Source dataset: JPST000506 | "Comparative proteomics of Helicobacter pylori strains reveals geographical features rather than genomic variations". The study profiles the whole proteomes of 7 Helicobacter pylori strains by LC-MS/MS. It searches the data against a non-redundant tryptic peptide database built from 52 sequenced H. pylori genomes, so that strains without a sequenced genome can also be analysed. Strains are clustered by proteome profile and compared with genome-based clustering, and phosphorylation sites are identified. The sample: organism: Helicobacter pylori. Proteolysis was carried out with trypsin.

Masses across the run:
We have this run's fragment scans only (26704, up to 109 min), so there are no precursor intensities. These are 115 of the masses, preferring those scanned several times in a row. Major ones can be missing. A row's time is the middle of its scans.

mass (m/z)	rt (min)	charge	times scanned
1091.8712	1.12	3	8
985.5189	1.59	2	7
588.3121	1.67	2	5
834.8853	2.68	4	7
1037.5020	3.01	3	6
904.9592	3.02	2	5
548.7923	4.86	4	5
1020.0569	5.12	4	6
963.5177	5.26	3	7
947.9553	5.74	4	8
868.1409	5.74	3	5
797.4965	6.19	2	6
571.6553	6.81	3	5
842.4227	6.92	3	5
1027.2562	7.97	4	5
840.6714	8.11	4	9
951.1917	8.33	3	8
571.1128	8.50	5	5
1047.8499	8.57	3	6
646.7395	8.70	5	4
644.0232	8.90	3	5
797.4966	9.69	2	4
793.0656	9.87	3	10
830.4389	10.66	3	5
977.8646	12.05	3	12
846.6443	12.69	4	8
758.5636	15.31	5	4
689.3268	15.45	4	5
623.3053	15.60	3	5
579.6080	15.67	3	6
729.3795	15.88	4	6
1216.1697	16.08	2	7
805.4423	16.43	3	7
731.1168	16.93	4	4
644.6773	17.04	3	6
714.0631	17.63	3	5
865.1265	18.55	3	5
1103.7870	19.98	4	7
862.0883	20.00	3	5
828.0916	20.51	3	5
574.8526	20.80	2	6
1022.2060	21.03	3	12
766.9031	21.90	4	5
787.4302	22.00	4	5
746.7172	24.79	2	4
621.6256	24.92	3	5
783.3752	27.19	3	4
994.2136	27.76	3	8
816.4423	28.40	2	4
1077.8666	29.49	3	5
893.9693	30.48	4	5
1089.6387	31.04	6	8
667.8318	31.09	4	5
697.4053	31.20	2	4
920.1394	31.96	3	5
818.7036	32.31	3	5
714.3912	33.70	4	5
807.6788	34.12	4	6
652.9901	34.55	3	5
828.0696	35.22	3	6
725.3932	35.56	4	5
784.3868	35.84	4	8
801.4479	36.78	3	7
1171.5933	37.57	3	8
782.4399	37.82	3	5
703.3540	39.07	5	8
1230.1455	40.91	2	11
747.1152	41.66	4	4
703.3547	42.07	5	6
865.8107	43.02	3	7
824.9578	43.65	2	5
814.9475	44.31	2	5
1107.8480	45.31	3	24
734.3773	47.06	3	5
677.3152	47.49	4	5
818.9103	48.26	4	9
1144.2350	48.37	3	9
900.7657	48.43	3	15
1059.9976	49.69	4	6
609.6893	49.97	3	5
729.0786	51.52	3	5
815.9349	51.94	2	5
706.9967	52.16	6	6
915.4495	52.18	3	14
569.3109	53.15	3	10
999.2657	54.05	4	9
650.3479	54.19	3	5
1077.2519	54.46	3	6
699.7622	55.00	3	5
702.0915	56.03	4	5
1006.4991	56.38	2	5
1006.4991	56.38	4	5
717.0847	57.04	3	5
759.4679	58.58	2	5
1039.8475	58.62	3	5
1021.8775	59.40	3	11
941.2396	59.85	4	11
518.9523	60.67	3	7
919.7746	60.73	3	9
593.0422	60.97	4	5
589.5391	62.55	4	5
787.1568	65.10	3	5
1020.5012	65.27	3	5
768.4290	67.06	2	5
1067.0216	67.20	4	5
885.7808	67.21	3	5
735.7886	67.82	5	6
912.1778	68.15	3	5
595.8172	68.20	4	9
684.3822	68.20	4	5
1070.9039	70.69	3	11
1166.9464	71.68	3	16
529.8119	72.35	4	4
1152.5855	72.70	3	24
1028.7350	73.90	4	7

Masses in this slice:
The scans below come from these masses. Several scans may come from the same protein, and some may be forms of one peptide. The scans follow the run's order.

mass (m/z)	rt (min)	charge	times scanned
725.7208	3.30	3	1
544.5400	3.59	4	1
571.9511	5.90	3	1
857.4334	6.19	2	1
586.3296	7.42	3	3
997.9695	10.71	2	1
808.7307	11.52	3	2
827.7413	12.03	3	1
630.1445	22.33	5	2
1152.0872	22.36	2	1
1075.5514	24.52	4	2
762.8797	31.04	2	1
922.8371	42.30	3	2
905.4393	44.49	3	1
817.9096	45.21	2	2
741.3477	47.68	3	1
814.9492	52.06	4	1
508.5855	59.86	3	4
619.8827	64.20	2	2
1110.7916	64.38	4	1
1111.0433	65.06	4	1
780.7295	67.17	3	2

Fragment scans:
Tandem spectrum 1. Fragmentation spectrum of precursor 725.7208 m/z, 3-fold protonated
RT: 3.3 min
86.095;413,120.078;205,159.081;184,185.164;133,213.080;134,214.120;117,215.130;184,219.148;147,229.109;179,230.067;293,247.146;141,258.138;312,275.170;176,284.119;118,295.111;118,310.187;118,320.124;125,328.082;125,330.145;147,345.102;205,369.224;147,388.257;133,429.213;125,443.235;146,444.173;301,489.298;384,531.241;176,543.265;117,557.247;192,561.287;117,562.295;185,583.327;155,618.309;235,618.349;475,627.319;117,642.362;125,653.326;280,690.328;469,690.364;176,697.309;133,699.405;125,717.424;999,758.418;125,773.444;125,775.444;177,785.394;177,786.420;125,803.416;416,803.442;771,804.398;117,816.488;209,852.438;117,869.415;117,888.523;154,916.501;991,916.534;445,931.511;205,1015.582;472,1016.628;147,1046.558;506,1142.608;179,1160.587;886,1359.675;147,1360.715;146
Marked peaks:
y2	275.170
y3	388.257
y4	489.298
y5	618.349
y6	717.424
y7	816.488
y8	931.511
y9	1046.558
y10	1160.587
b5	561.287
b6	690.364
b7	803.442
b8	916.501
b9	1015.582
b12	1359.675
y2-NH3	258.138
y6-H2O	699.405
y10-H2O	1142.608
b3-NH3	284.119
b7-H2O	785.394
b7-NH3	786.420
a7	775.444
a8	888.523
int(VN)	214.120
int(GDF)	320.124
int(NDD)	345.102
int(VNDD)	444.173
immonium L/I	86.095
immonium F	120.078
Sequences that fit:
1) KGDFLELLVNDDVVETIQK (confidence 0.99)
Protein: a variant or close relative of UDP-N-acetylmuramate--L-alanine ligase (murC, O25340)

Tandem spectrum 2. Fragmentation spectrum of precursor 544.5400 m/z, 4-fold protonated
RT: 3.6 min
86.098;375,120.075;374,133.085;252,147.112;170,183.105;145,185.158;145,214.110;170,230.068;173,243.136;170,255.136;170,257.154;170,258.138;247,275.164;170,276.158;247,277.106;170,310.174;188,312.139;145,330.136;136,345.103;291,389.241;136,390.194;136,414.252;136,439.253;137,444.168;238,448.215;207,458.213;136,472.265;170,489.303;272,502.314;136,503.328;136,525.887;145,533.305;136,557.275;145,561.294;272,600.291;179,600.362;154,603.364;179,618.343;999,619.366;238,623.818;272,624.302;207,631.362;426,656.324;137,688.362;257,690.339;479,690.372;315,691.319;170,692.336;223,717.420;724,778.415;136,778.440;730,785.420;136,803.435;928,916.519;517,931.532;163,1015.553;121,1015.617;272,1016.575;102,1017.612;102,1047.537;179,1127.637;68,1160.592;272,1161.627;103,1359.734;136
Same neutral mass as scan 1, at another charge and at about the same time. The peaks in common include that scan's b7, b8, y2, y4, y5, y6, y8 and y10.
Marked peaks:
y1	147.112
y2	275.164
y4	489.303
y5	618.343
y6	717.420
y8	931.532
y10	1160.592
b4	448.215
b5	561.294
b6	690.339
b7	803.435
b8	916.519
b9	1015.553
y2-NH3	258.138
y4-NH3	472.265
b7-H2O	785.420
a5	533.305
int(LE)	243.136
int(NDD)	345.103
int(FLE)	390.194
int(VNDD)	444.168
immonium L/I	86.098
Sequences that fit:
1) KGDFLELLVNDDVVETIQK (confidence 0.99)
Protein: a variant or close relative of UDP-N-acetylmuramate--L-alanine ligase (murC, O25340)

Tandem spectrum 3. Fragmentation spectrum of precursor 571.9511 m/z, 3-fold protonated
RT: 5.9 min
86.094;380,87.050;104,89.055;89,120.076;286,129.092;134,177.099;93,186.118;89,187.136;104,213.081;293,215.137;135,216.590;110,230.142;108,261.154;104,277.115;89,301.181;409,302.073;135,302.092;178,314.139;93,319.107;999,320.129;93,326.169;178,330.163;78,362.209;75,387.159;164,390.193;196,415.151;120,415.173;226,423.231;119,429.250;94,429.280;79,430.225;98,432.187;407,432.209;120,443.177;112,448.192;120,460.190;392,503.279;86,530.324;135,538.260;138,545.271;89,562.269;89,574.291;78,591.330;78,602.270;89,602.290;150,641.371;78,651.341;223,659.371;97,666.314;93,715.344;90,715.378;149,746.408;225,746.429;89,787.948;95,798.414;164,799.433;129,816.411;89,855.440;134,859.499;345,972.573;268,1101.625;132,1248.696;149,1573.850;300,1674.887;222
Marked peaks:
y3	423.231
y4	538.260
y5	651.341
y5^2	326.169
y6	798.414
y7	855.440
b3	448.192
y11-H2O	1248.696
y13-H2O^2	746.408
a1	177.099
immonium L/I	86.094
Sequences that fit:
1) [Carbamidomethyl]-FNELLNAGFIDTFR (confidence 0.40)
2) none of these (confidence 0.60)
Protein: Exodeoxyribonuclease III (A0A6F8EN41), if the peptide is right

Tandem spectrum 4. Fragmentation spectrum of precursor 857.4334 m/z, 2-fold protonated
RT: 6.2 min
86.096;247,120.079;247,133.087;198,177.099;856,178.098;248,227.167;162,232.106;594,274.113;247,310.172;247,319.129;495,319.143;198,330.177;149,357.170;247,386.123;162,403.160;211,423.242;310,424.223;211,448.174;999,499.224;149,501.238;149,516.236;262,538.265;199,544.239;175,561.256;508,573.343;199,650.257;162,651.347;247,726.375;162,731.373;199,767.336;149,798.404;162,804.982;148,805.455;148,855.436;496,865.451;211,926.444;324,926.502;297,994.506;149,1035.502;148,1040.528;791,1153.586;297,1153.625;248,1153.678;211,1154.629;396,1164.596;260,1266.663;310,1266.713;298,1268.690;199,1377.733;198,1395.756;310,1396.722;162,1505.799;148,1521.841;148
Marked peaks:
y3	423.242
y4	538.265
y5	651.347
y6	798.404
y7	855.436
y8	926.502
y9	1040.528
y10	1153.586
y11	1266.663
y12	1395.756
b2	319.143
b3	448.174
b4	561.256
y12-H2O	1377.733
b4-NH3	544.239
a1	177.099
immonium L/I	86.096
immonium F	120.079
Sequences that fit:
1) [Carbamidomethyl]-FNELLNAGFIDTFR (confidence 0.75)
2) none of these (confidence 0.25)
Protein: Exodeoxyribonuclease III (A0A6F8EN41), if the peptide is right

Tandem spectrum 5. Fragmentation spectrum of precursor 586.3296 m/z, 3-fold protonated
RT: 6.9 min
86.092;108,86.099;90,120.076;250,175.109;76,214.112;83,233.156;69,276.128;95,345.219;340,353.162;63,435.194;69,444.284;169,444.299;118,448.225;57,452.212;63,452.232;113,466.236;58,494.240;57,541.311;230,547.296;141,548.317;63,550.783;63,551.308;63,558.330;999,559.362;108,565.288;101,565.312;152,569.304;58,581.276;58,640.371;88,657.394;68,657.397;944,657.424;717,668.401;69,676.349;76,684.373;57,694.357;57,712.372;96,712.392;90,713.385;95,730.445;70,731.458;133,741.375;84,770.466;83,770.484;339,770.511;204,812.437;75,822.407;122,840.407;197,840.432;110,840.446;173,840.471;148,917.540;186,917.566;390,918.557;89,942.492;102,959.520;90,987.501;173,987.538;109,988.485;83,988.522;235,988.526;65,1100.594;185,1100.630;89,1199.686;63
Marked peaks:
y3	345.219
y4	444.299
y5	558.330
y6	657.397
y7	770.484
y8	917.566
b2	214.112
b4	452.232
b5	565.312
b6	712.372
b7	840.432
b8	987.501
b8^2	494.240
b9	1100.594
b9^2	550.783
b10	1199.686
y5-NH3	541.311
y6-NH3	640.371
b4-NH3	435.194
b5-H2O	547.296
b6-H2O	694.357
b7-H2O	822.407
a6	684.373
a7	812.437
int(FQ)	276.128
int(NHTI)	466.236
immonium L/I	86.099
y8+i	918.557
Sequences that fit:
1) VNHTIFQFLVNVGIR (confidence 0.99)
Protein: Outer membrane protein (B0X41_01985, A0AB36KDL6)

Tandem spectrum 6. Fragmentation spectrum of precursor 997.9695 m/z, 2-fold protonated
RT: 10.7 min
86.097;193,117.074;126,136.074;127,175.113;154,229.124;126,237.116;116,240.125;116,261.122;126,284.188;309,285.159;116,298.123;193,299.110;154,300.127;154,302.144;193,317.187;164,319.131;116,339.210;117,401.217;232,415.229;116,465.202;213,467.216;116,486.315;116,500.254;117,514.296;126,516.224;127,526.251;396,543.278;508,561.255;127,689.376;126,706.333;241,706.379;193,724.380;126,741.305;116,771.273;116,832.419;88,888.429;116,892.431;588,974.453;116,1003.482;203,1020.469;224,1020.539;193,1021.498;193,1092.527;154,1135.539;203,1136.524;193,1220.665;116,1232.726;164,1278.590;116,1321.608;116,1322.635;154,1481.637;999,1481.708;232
Marked peaks:
y1	175.113
y3	317.187
y5	543.278
y6	706.333
y7	892.431
y8	1020.469
y9	1135.539
y10	1321.608
y11	1481.637
y11^2	741.305
b3	284.188
b4	415.229
b5	514.296
y2-NH3	229.124
y5-NH3	526.251
y8-NH3	1003.482
int(YP)	261.122
int(GLM)	302.144
int(GLMV)	401.217
immonium L/I	86.097
immonium Y	136.074
y9+i	1136.524
Sequences that fit:
1) LGLMVC[Carbamidomethyl]WDQWYPEAAR (confidence 0.99)
Protein: Carbon-nitrogen hydrolase (HK440_03815, A0AAE7AQM9)

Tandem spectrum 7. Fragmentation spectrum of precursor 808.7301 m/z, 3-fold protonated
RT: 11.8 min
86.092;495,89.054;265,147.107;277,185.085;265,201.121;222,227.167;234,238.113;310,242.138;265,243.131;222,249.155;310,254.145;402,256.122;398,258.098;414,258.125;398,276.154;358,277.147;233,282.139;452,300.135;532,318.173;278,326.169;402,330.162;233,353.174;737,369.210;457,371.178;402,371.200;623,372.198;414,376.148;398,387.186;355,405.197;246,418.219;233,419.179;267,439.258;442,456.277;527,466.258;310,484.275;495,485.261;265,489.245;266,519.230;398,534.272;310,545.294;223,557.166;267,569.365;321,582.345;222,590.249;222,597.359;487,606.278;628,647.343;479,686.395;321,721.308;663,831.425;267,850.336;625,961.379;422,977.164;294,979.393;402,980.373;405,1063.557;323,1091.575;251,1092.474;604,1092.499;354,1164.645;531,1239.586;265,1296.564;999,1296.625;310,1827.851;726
Marked peaks:
y2	276.154
y3	405.197
y4	519.230
y5	606.278
y6	721.308
y7	850.336
y8	979.393
y9	1092.474
y10	1239.586
y11	1296.564
y16	1827.851
b4	371.200
b5	484.275
b6	597.359
y3-H2O	387.186
y8-H2O	961.379
b4-H2O	353.174
b5-H2O	466.258
a5	456.277
a6	569.365
int(PSAI)	369.210
Sequences that fit:
1) GAEILIYPSAIGFLEEDSNEEK (confidence 0.99)
Protein: Carbon-nitrogen hydrolase (HK440_03815, A0AAE7AQM9)

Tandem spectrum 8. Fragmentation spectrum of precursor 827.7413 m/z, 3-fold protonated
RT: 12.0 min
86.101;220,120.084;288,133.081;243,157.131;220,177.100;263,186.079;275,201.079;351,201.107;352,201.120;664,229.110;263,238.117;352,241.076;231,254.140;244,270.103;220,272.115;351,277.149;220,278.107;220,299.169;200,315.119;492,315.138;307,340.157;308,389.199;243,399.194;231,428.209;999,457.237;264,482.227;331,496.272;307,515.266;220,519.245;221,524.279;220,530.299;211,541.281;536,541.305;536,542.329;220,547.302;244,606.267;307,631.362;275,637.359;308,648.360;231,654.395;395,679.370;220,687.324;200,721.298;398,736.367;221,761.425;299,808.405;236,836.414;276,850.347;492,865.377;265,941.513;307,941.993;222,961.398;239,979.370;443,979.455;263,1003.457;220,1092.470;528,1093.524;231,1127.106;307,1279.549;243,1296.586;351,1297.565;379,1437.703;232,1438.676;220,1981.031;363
Against scan 7, the neutral mass is about 57.03 Da heavier. Shared peaks include scan 7's y5, y6, y7, y8, y9 and y11. Moved by the same mass: that scan's b5 to 541.305, b6 to 654.395.
Marked peaks:
y4	519.245
y5	606.267
y6	721.298
y7	850.347
y8	979.370
y9	1092.470
y11	1296.586
b3	315.138
b4	428.209
b5	541.305
b6	654.395
y8-H2O	961.398
y11-NH3	1279.549
immonium F	120.084
Sequences that fit:
1) [Carbamidomethyl]-GAEILIYPSAIGFLEEDSNEEK (confidence 0.60)
2) GAE[Carbamidomethyl]ILIYPSAIGFLEEDSNEEK (confidence 0.10)
3) none of these (confidence 0.30)
Positional isomers that this scan does not fully resolve.
Protein: Carbon-nitrogen hydrolase (HK440_03815, A0AAE7AQM9), if the peptide is right

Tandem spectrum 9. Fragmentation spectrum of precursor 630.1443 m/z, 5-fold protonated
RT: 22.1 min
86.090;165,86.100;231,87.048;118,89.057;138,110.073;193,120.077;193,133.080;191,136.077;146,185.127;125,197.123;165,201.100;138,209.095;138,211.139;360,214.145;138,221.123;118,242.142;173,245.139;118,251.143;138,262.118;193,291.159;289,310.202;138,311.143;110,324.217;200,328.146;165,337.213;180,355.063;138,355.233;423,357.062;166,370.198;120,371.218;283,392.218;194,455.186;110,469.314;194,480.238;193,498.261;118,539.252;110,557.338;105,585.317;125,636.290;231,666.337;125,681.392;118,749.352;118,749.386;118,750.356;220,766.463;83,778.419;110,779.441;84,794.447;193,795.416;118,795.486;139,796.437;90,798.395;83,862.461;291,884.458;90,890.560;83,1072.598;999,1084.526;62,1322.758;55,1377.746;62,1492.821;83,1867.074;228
Marked peaks:
y3	291.159
y4	392.218
y6	636.290
y7	749.352
y8	862.461
y10	1072.598
y12	1322.758
b2	242.142
b3	355.233
b7	796.437
b3-H2O	337.213
b7-H2O	778.419
b7-NH3	779.441
int(PIILDE)	681.392
immonium H	110.073
immonium Y	136.077
Sequences that fit:
1) QILIQEALGSNNPIVYAHLPIILDETSGK (confidence 0.45)
2) QILIQQALGSNDPIVYAHLPIILDETSGK (confidence 0.40)
The fragments do not clearly separate these candidates.

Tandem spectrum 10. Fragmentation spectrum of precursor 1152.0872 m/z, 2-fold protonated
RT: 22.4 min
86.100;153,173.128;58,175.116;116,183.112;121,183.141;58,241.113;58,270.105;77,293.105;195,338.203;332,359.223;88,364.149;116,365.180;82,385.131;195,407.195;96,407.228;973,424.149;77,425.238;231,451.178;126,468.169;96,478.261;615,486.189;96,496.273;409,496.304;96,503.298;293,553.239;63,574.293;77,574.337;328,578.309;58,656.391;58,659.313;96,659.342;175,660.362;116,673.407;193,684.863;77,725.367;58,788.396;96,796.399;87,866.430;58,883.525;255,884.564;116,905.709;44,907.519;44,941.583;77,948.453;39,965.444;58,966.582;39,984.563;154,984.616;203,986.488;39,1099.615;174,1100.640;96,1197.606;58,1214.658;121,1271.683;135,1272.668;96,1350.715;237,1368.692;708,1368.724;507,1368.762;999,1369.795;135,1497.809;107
Marked peaks: no ion series assigned
Sequences that fit: no peptide assigned

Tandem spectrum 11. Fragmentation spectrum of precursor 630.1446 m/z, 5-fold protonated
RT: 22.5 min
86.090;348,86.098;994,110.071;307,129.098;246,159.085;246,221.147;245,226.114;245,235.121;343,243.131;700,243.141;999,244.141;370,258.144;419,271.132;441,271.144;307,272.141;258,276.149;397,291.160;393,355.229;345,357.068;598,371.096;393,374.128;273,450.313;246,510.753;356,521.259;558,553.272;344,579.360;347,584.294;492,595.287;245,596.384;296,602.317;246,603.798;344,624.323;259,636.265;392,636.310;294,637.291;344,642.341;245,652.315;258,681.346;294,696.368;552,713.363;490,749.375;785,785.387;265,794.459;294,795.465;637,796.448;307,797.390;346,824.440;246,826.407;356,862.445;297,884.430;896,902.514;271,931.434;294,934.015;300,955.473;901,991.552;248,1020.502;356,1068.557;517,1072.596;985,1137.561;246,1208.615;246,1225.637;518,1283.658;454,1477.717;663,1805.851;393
Marked peaks:
y3	291.160
y5	521.259
y6	636.265
y7	749.375
y8	862.445
y10	1072.596
b3	355.229
b5	596.384
b7	795.465
y1-H2O	129.098
b4-H2O	450.313
b5-NH3	579.360
int(LGS)	258.144
int(GSND)	374.128
immonium L/I	86.098
immonium H	110.071
Sequences that fit:
1) QILIQQALGSNDPIVYAHLPIILDETSGK (confidence 0.45)
2) QILIQEALGSNNPIVYAHLPIILDETSGK (confidence 0.40)
The fragments do not clearly separate these candidates.
Protein: a variant or close relative of GlutamylGlutaminyl-tRNA synthetase (gltX2, O25360), if the peptide is right

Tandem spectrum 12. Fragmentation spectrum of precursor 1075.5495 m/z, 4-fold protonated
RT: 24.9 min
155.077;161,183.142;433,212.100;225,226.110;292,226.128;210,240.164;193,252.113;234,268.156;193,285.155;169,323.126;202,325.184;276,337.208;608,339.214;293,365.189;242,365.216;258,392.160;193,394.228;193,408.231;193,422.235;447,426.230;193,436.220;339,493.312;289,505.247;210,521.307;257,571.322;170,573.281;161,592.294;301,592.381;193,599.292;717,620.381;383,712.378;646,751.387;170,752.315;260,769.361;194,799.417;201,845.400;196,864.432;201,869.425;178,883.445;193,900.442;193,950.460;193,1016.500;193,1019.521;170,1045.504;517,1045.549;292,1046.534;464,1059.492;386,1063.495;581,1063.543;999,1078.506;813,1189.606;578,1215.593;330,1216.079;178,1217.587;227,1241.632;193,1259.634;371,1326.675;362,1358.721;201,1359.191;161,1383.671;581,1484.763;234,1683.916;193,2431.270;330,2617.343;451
Marked peaks:
y3	392.160
y4	505.247
y5	592.294
y6	752.315
y10	1189.606
y11	1326.675
y12	1383.671
y18^2	1046.534
y21^2	1215.593
b4	365.189
b5	436.220
b6	599.292
b7	712.378
b8	799.417
b9	900.442
b10	1063.543
b12	1217.587
b15	1484.763
y9-NH3	1059.492
b10-H2O	1045.504
a5	408.231
int(PN)	212.100
int(GGH)	252.113
int(GLN)	285.155
int(IPN)	325.184
int(PGPI)	365.216
int(PGPIG)	422.235
int(SPQL)	426.230
int(PGPIGV)	521.307
y21^2+i	1216.079
Sequences that fit:
1) IGGHAYLSTYPGPIGVVVSPQLFGLNNYGHIPNLC[Carbamidomethyl]SLC[Carbamidomethyl]GR picked at isotope +1 (confidence 0.65)
2) IGGHAYLSTYPGPIGVVVSPQ[Deamidated]LFGLNNYGHIPNLC[Carbamidomethyl]SLC[Carbamidomethyl]GR (confidence 0.10)
3) IGGHAYLSTYPGPIGVVVSPQLFGLN[Deamidated]NYGHIPNLC[Carbamidomethyl]SLC[Carbamidomethyl]GR (confidence 0.05)
4) none of these (confidence 0.20)
Protein: Iron-sulfur cluster-binding protein (DD776_01115, A0A438W3E0)

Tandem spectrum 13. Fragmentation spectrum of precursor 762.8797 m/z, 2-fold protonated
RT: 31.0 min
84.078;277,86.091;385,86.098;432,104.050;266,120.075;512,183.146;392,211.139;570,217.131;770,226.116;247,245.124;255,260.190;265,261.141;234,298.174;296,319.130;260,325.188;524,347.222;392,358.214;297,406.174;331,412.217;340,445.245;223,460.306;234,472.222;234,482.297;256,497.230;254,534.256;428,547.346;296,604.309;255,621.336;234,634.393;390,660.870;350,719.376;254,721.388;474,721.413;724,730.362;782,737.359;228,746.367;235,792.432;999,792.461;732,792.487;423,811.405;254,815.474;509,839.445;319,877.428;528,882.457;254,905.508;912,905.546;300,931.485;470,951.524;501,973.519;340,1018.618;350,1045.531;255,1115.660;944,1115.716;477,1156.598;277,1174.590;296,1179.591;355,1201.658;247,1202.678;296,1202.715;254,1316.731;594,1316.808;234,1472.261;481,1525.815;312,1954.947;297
Marked peaks: no ion series assigned
Sequences that fit: none found
Seems to contain ions of: MILSGFNPLNSPLIASSSLSLK/3 at m/z 763.75, with b3 358.214, b4 445.245, y4 460.306, y5 547.346, y7 721.413, b9 973.519, y10 1018.618, y11 1115.660, b11 1174.590, y12 1202.715, y13 1316.731

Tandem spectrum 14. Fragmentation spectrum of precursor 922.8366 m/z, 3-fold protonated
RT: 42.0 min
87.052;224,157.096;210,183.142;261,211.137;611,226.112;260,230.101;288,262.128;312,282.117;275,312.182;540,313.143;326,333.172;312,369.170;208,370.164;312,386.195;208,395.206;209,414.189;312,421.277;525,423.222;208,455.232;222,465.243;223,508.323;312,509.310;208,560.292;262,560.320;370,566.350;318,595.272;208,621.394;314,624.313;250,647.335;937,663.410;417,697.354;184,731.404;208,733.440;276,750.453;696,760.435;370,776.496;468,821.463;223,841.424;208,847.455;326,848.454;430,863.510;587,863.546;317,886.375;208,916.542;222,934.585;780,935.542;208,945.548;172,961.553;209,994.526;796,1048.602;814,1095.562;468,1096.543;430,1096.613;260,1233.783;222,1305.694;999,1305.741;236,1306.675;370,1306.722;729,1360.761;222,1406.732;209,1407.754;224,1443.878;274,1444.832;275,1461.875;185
Marked peaks:
y3	333.172
y6	560.292
y7	647.335
y8	760.435
y9	847.455
y10	994.526
y11	1095.562
y13	1305.694
y14	1406.732
b5	508.323
b6	621.394
b7	750.453
b8	863.510
b9	934.585
b10	1048.602
b13	1360.761
b9-H2O	916.542
a2	157.096
int(PPLL)	421.277
int(PLLLE)	566.350
int(PPLLLE)	663.410
y13+i	1306.675
y14+i	1407.754
Sequences that fit:
1) SPPLLLEIANPSQTPITFSLSGGIADK (confidence 0.99)
Protein: Flagellar hook protein FlgE (HGK51_04410, A0ABD7CCG7)

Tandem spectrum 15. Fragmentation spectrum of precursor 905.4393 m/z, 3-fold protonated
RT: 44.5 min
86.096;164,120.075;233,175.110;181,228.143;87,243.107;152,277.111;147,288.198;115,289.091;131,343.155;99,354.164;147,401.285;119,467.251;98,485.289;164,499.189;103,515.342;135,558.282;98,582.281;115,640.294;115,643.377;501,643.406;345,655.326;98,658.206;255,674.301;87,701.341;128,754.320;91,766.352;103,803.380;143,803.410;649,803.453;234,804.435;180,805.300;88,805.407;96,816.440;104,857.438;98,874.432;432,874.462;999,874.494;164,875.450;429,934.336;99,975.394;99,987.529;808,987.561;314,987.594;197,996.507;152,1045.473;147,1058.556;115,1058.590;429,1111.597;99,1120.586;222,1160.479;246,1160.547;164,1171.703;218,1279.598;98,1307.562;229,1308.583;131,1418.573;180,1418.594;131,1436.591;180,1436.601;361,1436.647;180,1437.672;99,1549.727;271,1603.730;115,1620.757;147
Marked peaks:
y2	288.198
y3	401.285
y4	515.342
y6	643.377
y7	803.410
y8	874.462
y9	987.529
y10	1058.590
y11	1171.703
y8-NH3	857.438
b10-NH3	975.394
int(GAN)	243.107
int(AC[Carbamidomethyl]G)	289.091
immonium L/I	86.096
Sequences that fit:
1) NASILSMGMSC[Carbamidomethyl]DFELAIAC[Carbamidomethyl]GANLLR (confidence 0.90)
Protein: Pyridoxal phosphate homeostasis protein (EGM89_06895, A0AB74KKA4)

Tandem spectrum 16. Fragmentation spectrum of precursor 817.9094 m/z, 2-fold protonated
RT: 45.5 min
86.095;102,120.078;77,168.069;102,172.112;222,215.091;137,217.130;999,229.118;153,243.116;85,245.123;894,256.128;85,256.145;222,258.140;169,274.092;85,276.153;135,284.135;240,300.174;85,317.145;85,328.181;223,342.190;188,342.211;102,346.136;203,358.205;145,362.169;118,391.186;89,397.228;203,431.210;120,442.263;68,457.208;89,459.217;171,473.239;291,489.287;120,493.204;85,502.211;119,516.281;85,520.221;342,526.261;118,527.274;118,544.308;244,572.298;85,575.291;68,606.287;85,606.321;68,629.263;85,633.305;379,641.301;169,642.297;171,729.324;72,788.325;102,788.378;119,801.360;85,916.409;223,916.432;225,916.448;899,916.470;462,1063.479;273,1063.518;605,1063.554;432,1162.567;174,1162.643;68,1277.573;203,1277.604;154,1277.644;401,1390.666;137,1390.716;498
Marked peaks:
y2	276.153
y3	391.186
y4	520.221
y5	633.305
y7	916.448
y8	1063.518
y9	1162.567
y10	1277.604
y11	1390.666
b2	245.123
b3	358.205
b4	473.239
b5	572.298
y2-H2O	258.140
y4-H2O	502.211
y6-H2O	801.360
a2	217.130
a5	544.308
int(ID)	229.118
int(PW-CO)	256.145
int(PW)	284.135
int(IDV)	328.181
int(DVF)	362.169
int(FPW)	431.210
int(DVFP)	459.217
int(PWIE)	526.261
immonium L/I	86.095
immonium F	120.078
Sequences that fit:
1) MLIDVFPWIEDEK (confidence 0.99)
Protein: Chemotaxis protein CheV1 (cheV1, O24864)

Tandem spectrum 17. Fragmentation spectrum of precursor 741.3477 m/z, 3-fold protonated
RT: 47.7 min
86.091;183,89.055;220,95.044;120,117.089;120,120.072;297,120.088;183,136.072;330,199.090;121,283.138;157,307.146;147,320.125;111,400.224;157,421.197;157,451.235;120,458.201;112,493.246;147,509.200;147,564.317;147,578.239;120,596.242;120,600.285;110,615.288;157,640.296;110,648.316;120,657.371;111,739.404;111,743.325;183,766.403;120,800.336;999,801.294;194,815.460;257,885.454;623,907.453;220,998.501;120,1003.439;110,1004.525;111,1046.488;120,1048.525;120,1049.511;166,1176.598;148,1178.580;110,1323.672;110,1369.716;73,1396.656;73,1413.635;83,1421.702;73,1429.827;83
Marked peaks:
y2	307.146
y4	509.200
y5	596.242
y6	743.325
y7	800.336
y9	1046.488
b7	885.454
b8	1048.525
b9	1176.598
b10	1323.672
y5-H2O	578.239
int(FVGF)	451.235
Sequences that fit:
1) KGYFELFYQFVGFSDSC[Carbamidomethyl]K (confidence 0.99)
Protein: a variant or close relative of NADH-quinone oxidoreductase (B0X64_04090, A0A3N5CQW8)

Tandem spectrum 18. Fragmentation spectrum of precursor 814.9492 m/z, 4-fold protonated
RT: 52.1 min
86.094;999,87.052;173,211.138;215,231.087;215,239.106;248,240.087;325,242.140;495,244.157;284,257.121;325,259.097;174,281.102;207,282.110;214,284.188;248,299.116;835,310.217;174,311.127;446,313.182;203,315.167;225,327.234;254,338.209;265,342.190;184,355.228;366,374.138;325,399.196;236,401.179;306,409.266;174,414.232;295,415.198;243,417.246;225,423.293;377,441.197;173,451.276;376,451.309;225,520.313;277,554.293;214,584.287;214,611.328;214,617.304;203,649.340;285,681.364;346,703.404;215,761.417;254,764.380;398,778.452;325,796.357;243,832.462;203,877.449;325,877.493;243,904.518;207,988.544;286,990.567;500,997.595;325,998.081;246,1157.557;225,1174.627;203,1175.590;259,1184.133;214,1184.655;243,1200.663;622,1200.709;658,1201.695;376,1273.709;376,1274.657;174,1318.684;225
Marked peaks:
y5	520.313
y6	649.340
y7	764.380
y8	877.449
y9	990.567
y11	1200.663
y14^2	761.417
y18^2	997.595
y19^3	703.404
b3	338.209
b4	451.276
b7	778.452
y18-H2O^2	988.544
y22-H2O^2	1174.627
a3	310.217
a4	423.293
int(PIVYAH)	681.364
immonium L/I	86.094
y18^2+i	998.081
Sequences that fit:
1) [Gln->pyro-Glu]-QILIQQALGSNNPIVYAHLPIILDETSGKK (confidence 0.90)
Protein: a variant or close relative of GlutamylGlutaminyl-tRNA synthetase (gltX2, O25360)

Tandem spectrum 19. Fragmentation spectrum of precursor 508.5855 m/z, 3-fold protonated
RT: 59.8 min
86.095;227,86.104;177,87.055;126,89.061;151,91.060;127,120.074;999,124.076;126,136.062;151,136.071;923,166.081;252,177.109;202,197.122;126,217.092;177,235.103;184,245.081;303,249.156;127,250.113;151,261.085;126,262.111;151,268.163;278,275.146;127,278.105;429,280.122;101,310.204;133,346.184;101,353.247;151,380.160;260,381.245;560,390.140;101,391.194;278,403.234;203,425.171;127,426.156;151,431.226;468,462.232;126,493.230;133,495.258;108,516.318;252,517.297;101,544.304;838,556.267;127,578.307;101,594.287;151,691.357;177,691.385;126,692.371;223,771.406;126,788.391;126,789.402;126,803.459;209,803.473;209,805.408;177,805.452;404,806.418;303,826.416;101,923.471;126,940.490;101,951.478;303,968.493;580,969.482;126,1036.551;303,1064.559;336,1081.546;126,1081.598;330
Marked peaks:
y1	166.081
y2	280.122
y4	556.267
b3	310.204
b4	381.245
b5	544.304
b6	691.385
b7	805.408
b8	968.493
b9	1081.546
y2-H2O	262.111
y3-H2O	425.171
y3-NH3	426.156
b7-NH3	788.391
b8-NH3	951.478
b9-NH3	1064.559
a4	353.247
int(PVA)	268.163
int(NYI)	391.194
int(PVAY)	431.226
immonium L/I	86.095
immonium N	87.055
immonium Y	136.071
b7-NH3+i	789.402
b8+i	969.482
Sequences that fit:
1) LPVAYFNYIYNF (confidence 0.99)
Protein: Outer membrane protein (HG562_05370, A0AAE7TR52)

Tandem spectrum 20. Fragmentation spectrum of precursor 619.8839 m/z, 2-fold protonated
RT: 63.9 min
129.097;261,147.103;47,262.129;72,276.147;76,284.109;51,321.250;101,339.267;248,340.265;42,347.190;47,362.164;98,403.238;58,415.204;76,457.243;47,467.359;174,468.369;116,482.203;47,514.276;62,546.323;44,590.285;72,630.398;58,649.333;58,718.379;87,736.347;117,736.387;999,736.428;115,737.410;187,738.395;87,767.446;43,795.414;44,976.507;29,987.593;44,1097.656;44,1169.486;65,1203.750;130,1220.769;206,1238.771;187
Marked peaks: no ion series assigned
Sequences that fit: unidentified

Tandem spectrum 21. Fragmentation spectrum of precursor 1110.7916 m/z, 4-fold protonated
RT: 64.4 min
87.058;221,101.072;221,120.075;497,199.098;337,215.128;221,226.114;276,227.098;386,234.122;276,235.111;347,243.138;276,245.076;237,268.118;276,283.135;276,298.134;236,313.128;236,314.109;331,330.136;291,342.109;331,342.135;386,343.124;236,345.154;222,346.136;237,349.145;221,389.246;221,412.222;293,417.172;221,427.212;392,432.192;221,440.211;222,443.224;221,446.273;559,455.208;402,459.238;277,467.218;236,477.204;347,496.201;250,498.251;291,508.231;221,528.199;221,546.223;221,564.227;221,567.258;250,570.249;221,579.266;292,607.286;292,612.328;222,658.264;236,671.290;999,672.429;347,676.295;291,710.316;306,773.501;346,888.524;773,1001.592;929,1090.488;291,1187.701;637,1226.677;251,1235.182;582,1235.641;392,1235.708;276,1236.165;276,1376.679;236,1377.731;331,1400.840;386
Marked peaks:
y3	389.246
y4	446.273
y6	672.429
y7	773.501
y8	888.524
y9	1001.592
y11	1187.701
y13	1400.840
b2	235.111
b4	477.204
b5	564.227
y4-NH3^2	215.128
b3-H2O	345.154
b3-NH3	346.136
b5-H2O	546.223
int(SQN)	330.136
int(NFS)	349.145
int(SQNS)	417.172
immonium N	87.058
immonium Q	101.072
Sequences that fit:
1) FSQNSQGFSGFNFSNFAHEDLDM[Oxidation]TTTLNVSVLDTLLGNKK (confidence 0.90)
Protein: DnaJ domain-containing protein (HG562_02360, A0AAE7P6F6)

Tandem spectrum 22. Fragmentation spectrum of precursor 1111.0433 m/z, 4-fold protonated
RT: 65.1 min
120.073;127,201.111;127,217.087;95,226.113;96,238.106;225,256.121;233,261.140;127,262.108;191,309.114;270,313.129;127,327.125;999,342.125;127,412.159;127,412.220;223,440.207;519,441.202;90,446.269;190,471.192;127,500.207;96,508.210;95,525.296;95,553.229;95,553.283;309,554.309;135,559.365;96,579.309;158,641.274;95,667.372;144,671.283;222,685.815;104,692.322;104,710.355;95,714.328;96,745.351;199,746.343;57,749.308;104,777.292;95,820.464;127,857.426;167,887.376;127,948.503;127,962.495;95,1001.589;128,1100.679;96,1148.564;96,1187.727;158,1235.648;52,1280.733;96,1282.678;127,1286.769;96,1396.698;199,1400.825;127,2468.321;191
Marked peaks:
y4	446.269
y5	559.365
y9	1001.589
y10	1100.679
y11	1187.727
y12	1286.769
y13	1400.825
b6	692.322
b7	749.308
Sequences that fit:
1) FSQNSQGFSGFNFSNFAHEDLDM[Oxidation]TTTLNVSVLDTLLGNKK picked at isotope +1 (confidence 0.45)
2) FSQNSQGFSGFN[Deamidated]FSNFAHEDLDM[Oxidation]TTTLNVSVLDTLLGNKK (confidence 0.05)
3) FSQNSQGFSGFNFSN[Deamidated]FAHEDLDM[Oxidation]TTTLNVSVLDTLLGNKK (confidence 0.05)
4) none of these (confidence 0.45)
Deamidation and a 13C precursor both add about 1 Da.
Protein: DnaJ domain-containing protein (HG562_02360, A0AAE7P6F6), if the peptide is right

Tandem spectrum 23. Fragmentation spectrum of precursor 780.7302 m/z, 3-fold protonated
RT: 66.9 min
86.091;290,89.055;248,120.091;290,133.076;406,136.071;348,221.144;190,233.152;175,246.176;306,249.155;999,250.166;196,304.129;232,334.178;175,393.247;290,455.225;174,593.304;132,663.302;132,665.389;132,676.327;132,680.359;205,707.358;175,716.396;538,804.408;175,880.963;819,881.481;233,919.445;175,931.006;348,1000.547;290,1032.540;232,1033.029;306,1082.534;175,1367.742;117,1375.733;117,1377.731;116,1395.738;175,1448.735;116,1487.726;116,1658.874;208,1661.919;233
Marked peaks: no ion series assigned
Sequences that fit: unknown

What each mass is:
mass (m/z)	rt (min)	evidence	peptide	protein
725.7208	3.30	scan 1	KGDFLELLVNDDVVETIQK	a variant or close relative of murC
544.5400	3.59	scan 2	KGDFLELLVNDDVVETIQK	a variant or close relative of murC
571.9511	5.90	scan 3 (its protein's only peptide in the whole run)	[Carbamidomethyl]-FNELLNAGFIDTFR (only a guess)	Exodeoxyribonuclease III (A0A6F8EN41), if the peptide is right (rests on one peptide)
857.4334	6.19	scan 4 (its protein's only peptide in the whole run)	[Carbamidomethyl]-FNELLNAGFIDTFR (uncertain)	Exodeoxyribonuclease III (A0A6F8EN41), if the peptide is right (rests on one peptide)
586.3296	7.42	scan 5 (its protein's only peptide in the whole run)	VNHTIFQFLVNVGIR	Outer membrane protein (A0AB36KDL6) (rests on one peptide)
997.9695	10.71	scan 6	LGLMVC[Carbamidomethyl]WDQWYPEAAR	Carbon-nitrogen hydrolase (A0AAE7AQM9)
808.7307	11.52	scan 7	GAEILIYPSAIGFLEEDSNEEK	Carbon-nitrogen hydrolase (A0AAE7AQM9)
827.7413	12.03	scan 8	[Carbamidomethyl]-GAEILIYPSAIGFLEEDSNEEK (uncertain)	Carbon-nitrogen hydrolase (A0AAE7AQM9), if the peptide is right
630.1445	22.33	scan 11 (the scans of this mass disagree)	QILIQQALGSNDPIVYAHLPIILDETSGK (only a guess)	a variant or close relative of gltX2, if the peptide is right
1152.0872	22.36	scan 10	unknown	-
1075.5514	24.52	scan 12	IGGHAYLSTYPGPIGVVVSPQLFGLNNYGHIPNLC[Carbamidomethyl]SLC[Carbamidomethyl]GR picked at isotope +1 (modification uncertain)	Iron-sulfur cluster-binding protein (A0A438W3E0)
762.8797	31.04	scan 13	unknown	-
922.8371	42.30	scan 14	SPPLLLEIANPSQTPITFSLSGGIADK	Flagellar hook protein FlgE (A0ABD7CCG7)
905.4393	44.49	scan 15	NASILSMGMSC[Carbamidomethyl]DFELAIAC[Carbamidomethyl]GANLLR	Pyridoxal phosphate homeostasis protein (A0AB74KKA4)
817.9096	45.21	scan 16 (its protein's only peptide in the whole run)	MLIDVFPWIEDEK	cheV1 (rests on one peptide)
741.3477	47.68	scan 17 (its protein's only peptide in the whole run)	KGYFELFYQFVGFSDSC[Carbamidomethyl]K	a variant or close relative of NADH-quinone oxidoreductase (A0A3N5CQW8) (rests on one peptide)
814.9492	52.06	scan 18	[Gln->pyro-Glu]-QILIQQALGSNNPIVYAHLPIILDETSGKK	a variant or close relative of gltX2
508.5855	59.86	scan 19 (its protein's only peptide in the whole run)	LPVAYFNYIYNF	Outer membrane protein (A0AAE7TR52) (rests on one peptide)
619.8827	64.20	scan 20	unknown	-
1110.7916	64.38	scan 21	FSQNSQGFSGFNFSNFAHEDLDM[Oxidation]TTTLNVSVLDTLLGNKK	DnaJ domain-containing protein (A0AAE7P6F6)
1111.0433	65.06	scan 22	FSQNSQGFSGFNFSNFAHEDLDM[Oxidation]TTTLNVSVLDTLLGNKK picked at isotope +1 (only a guess)	DnaJ domain-containing protein (A0AAE7P6F6), if the peptide is right
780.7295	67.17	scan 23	unknown	-

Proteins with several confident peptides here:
- Scans 6 and 7: 2 peptides of Carbon-nitrogen hydrolase (HK440_03815, A0AAE7AQM9). These scans cover residues 147-162 and 168-189 of its 293 residues. Scan 8 may belong here too.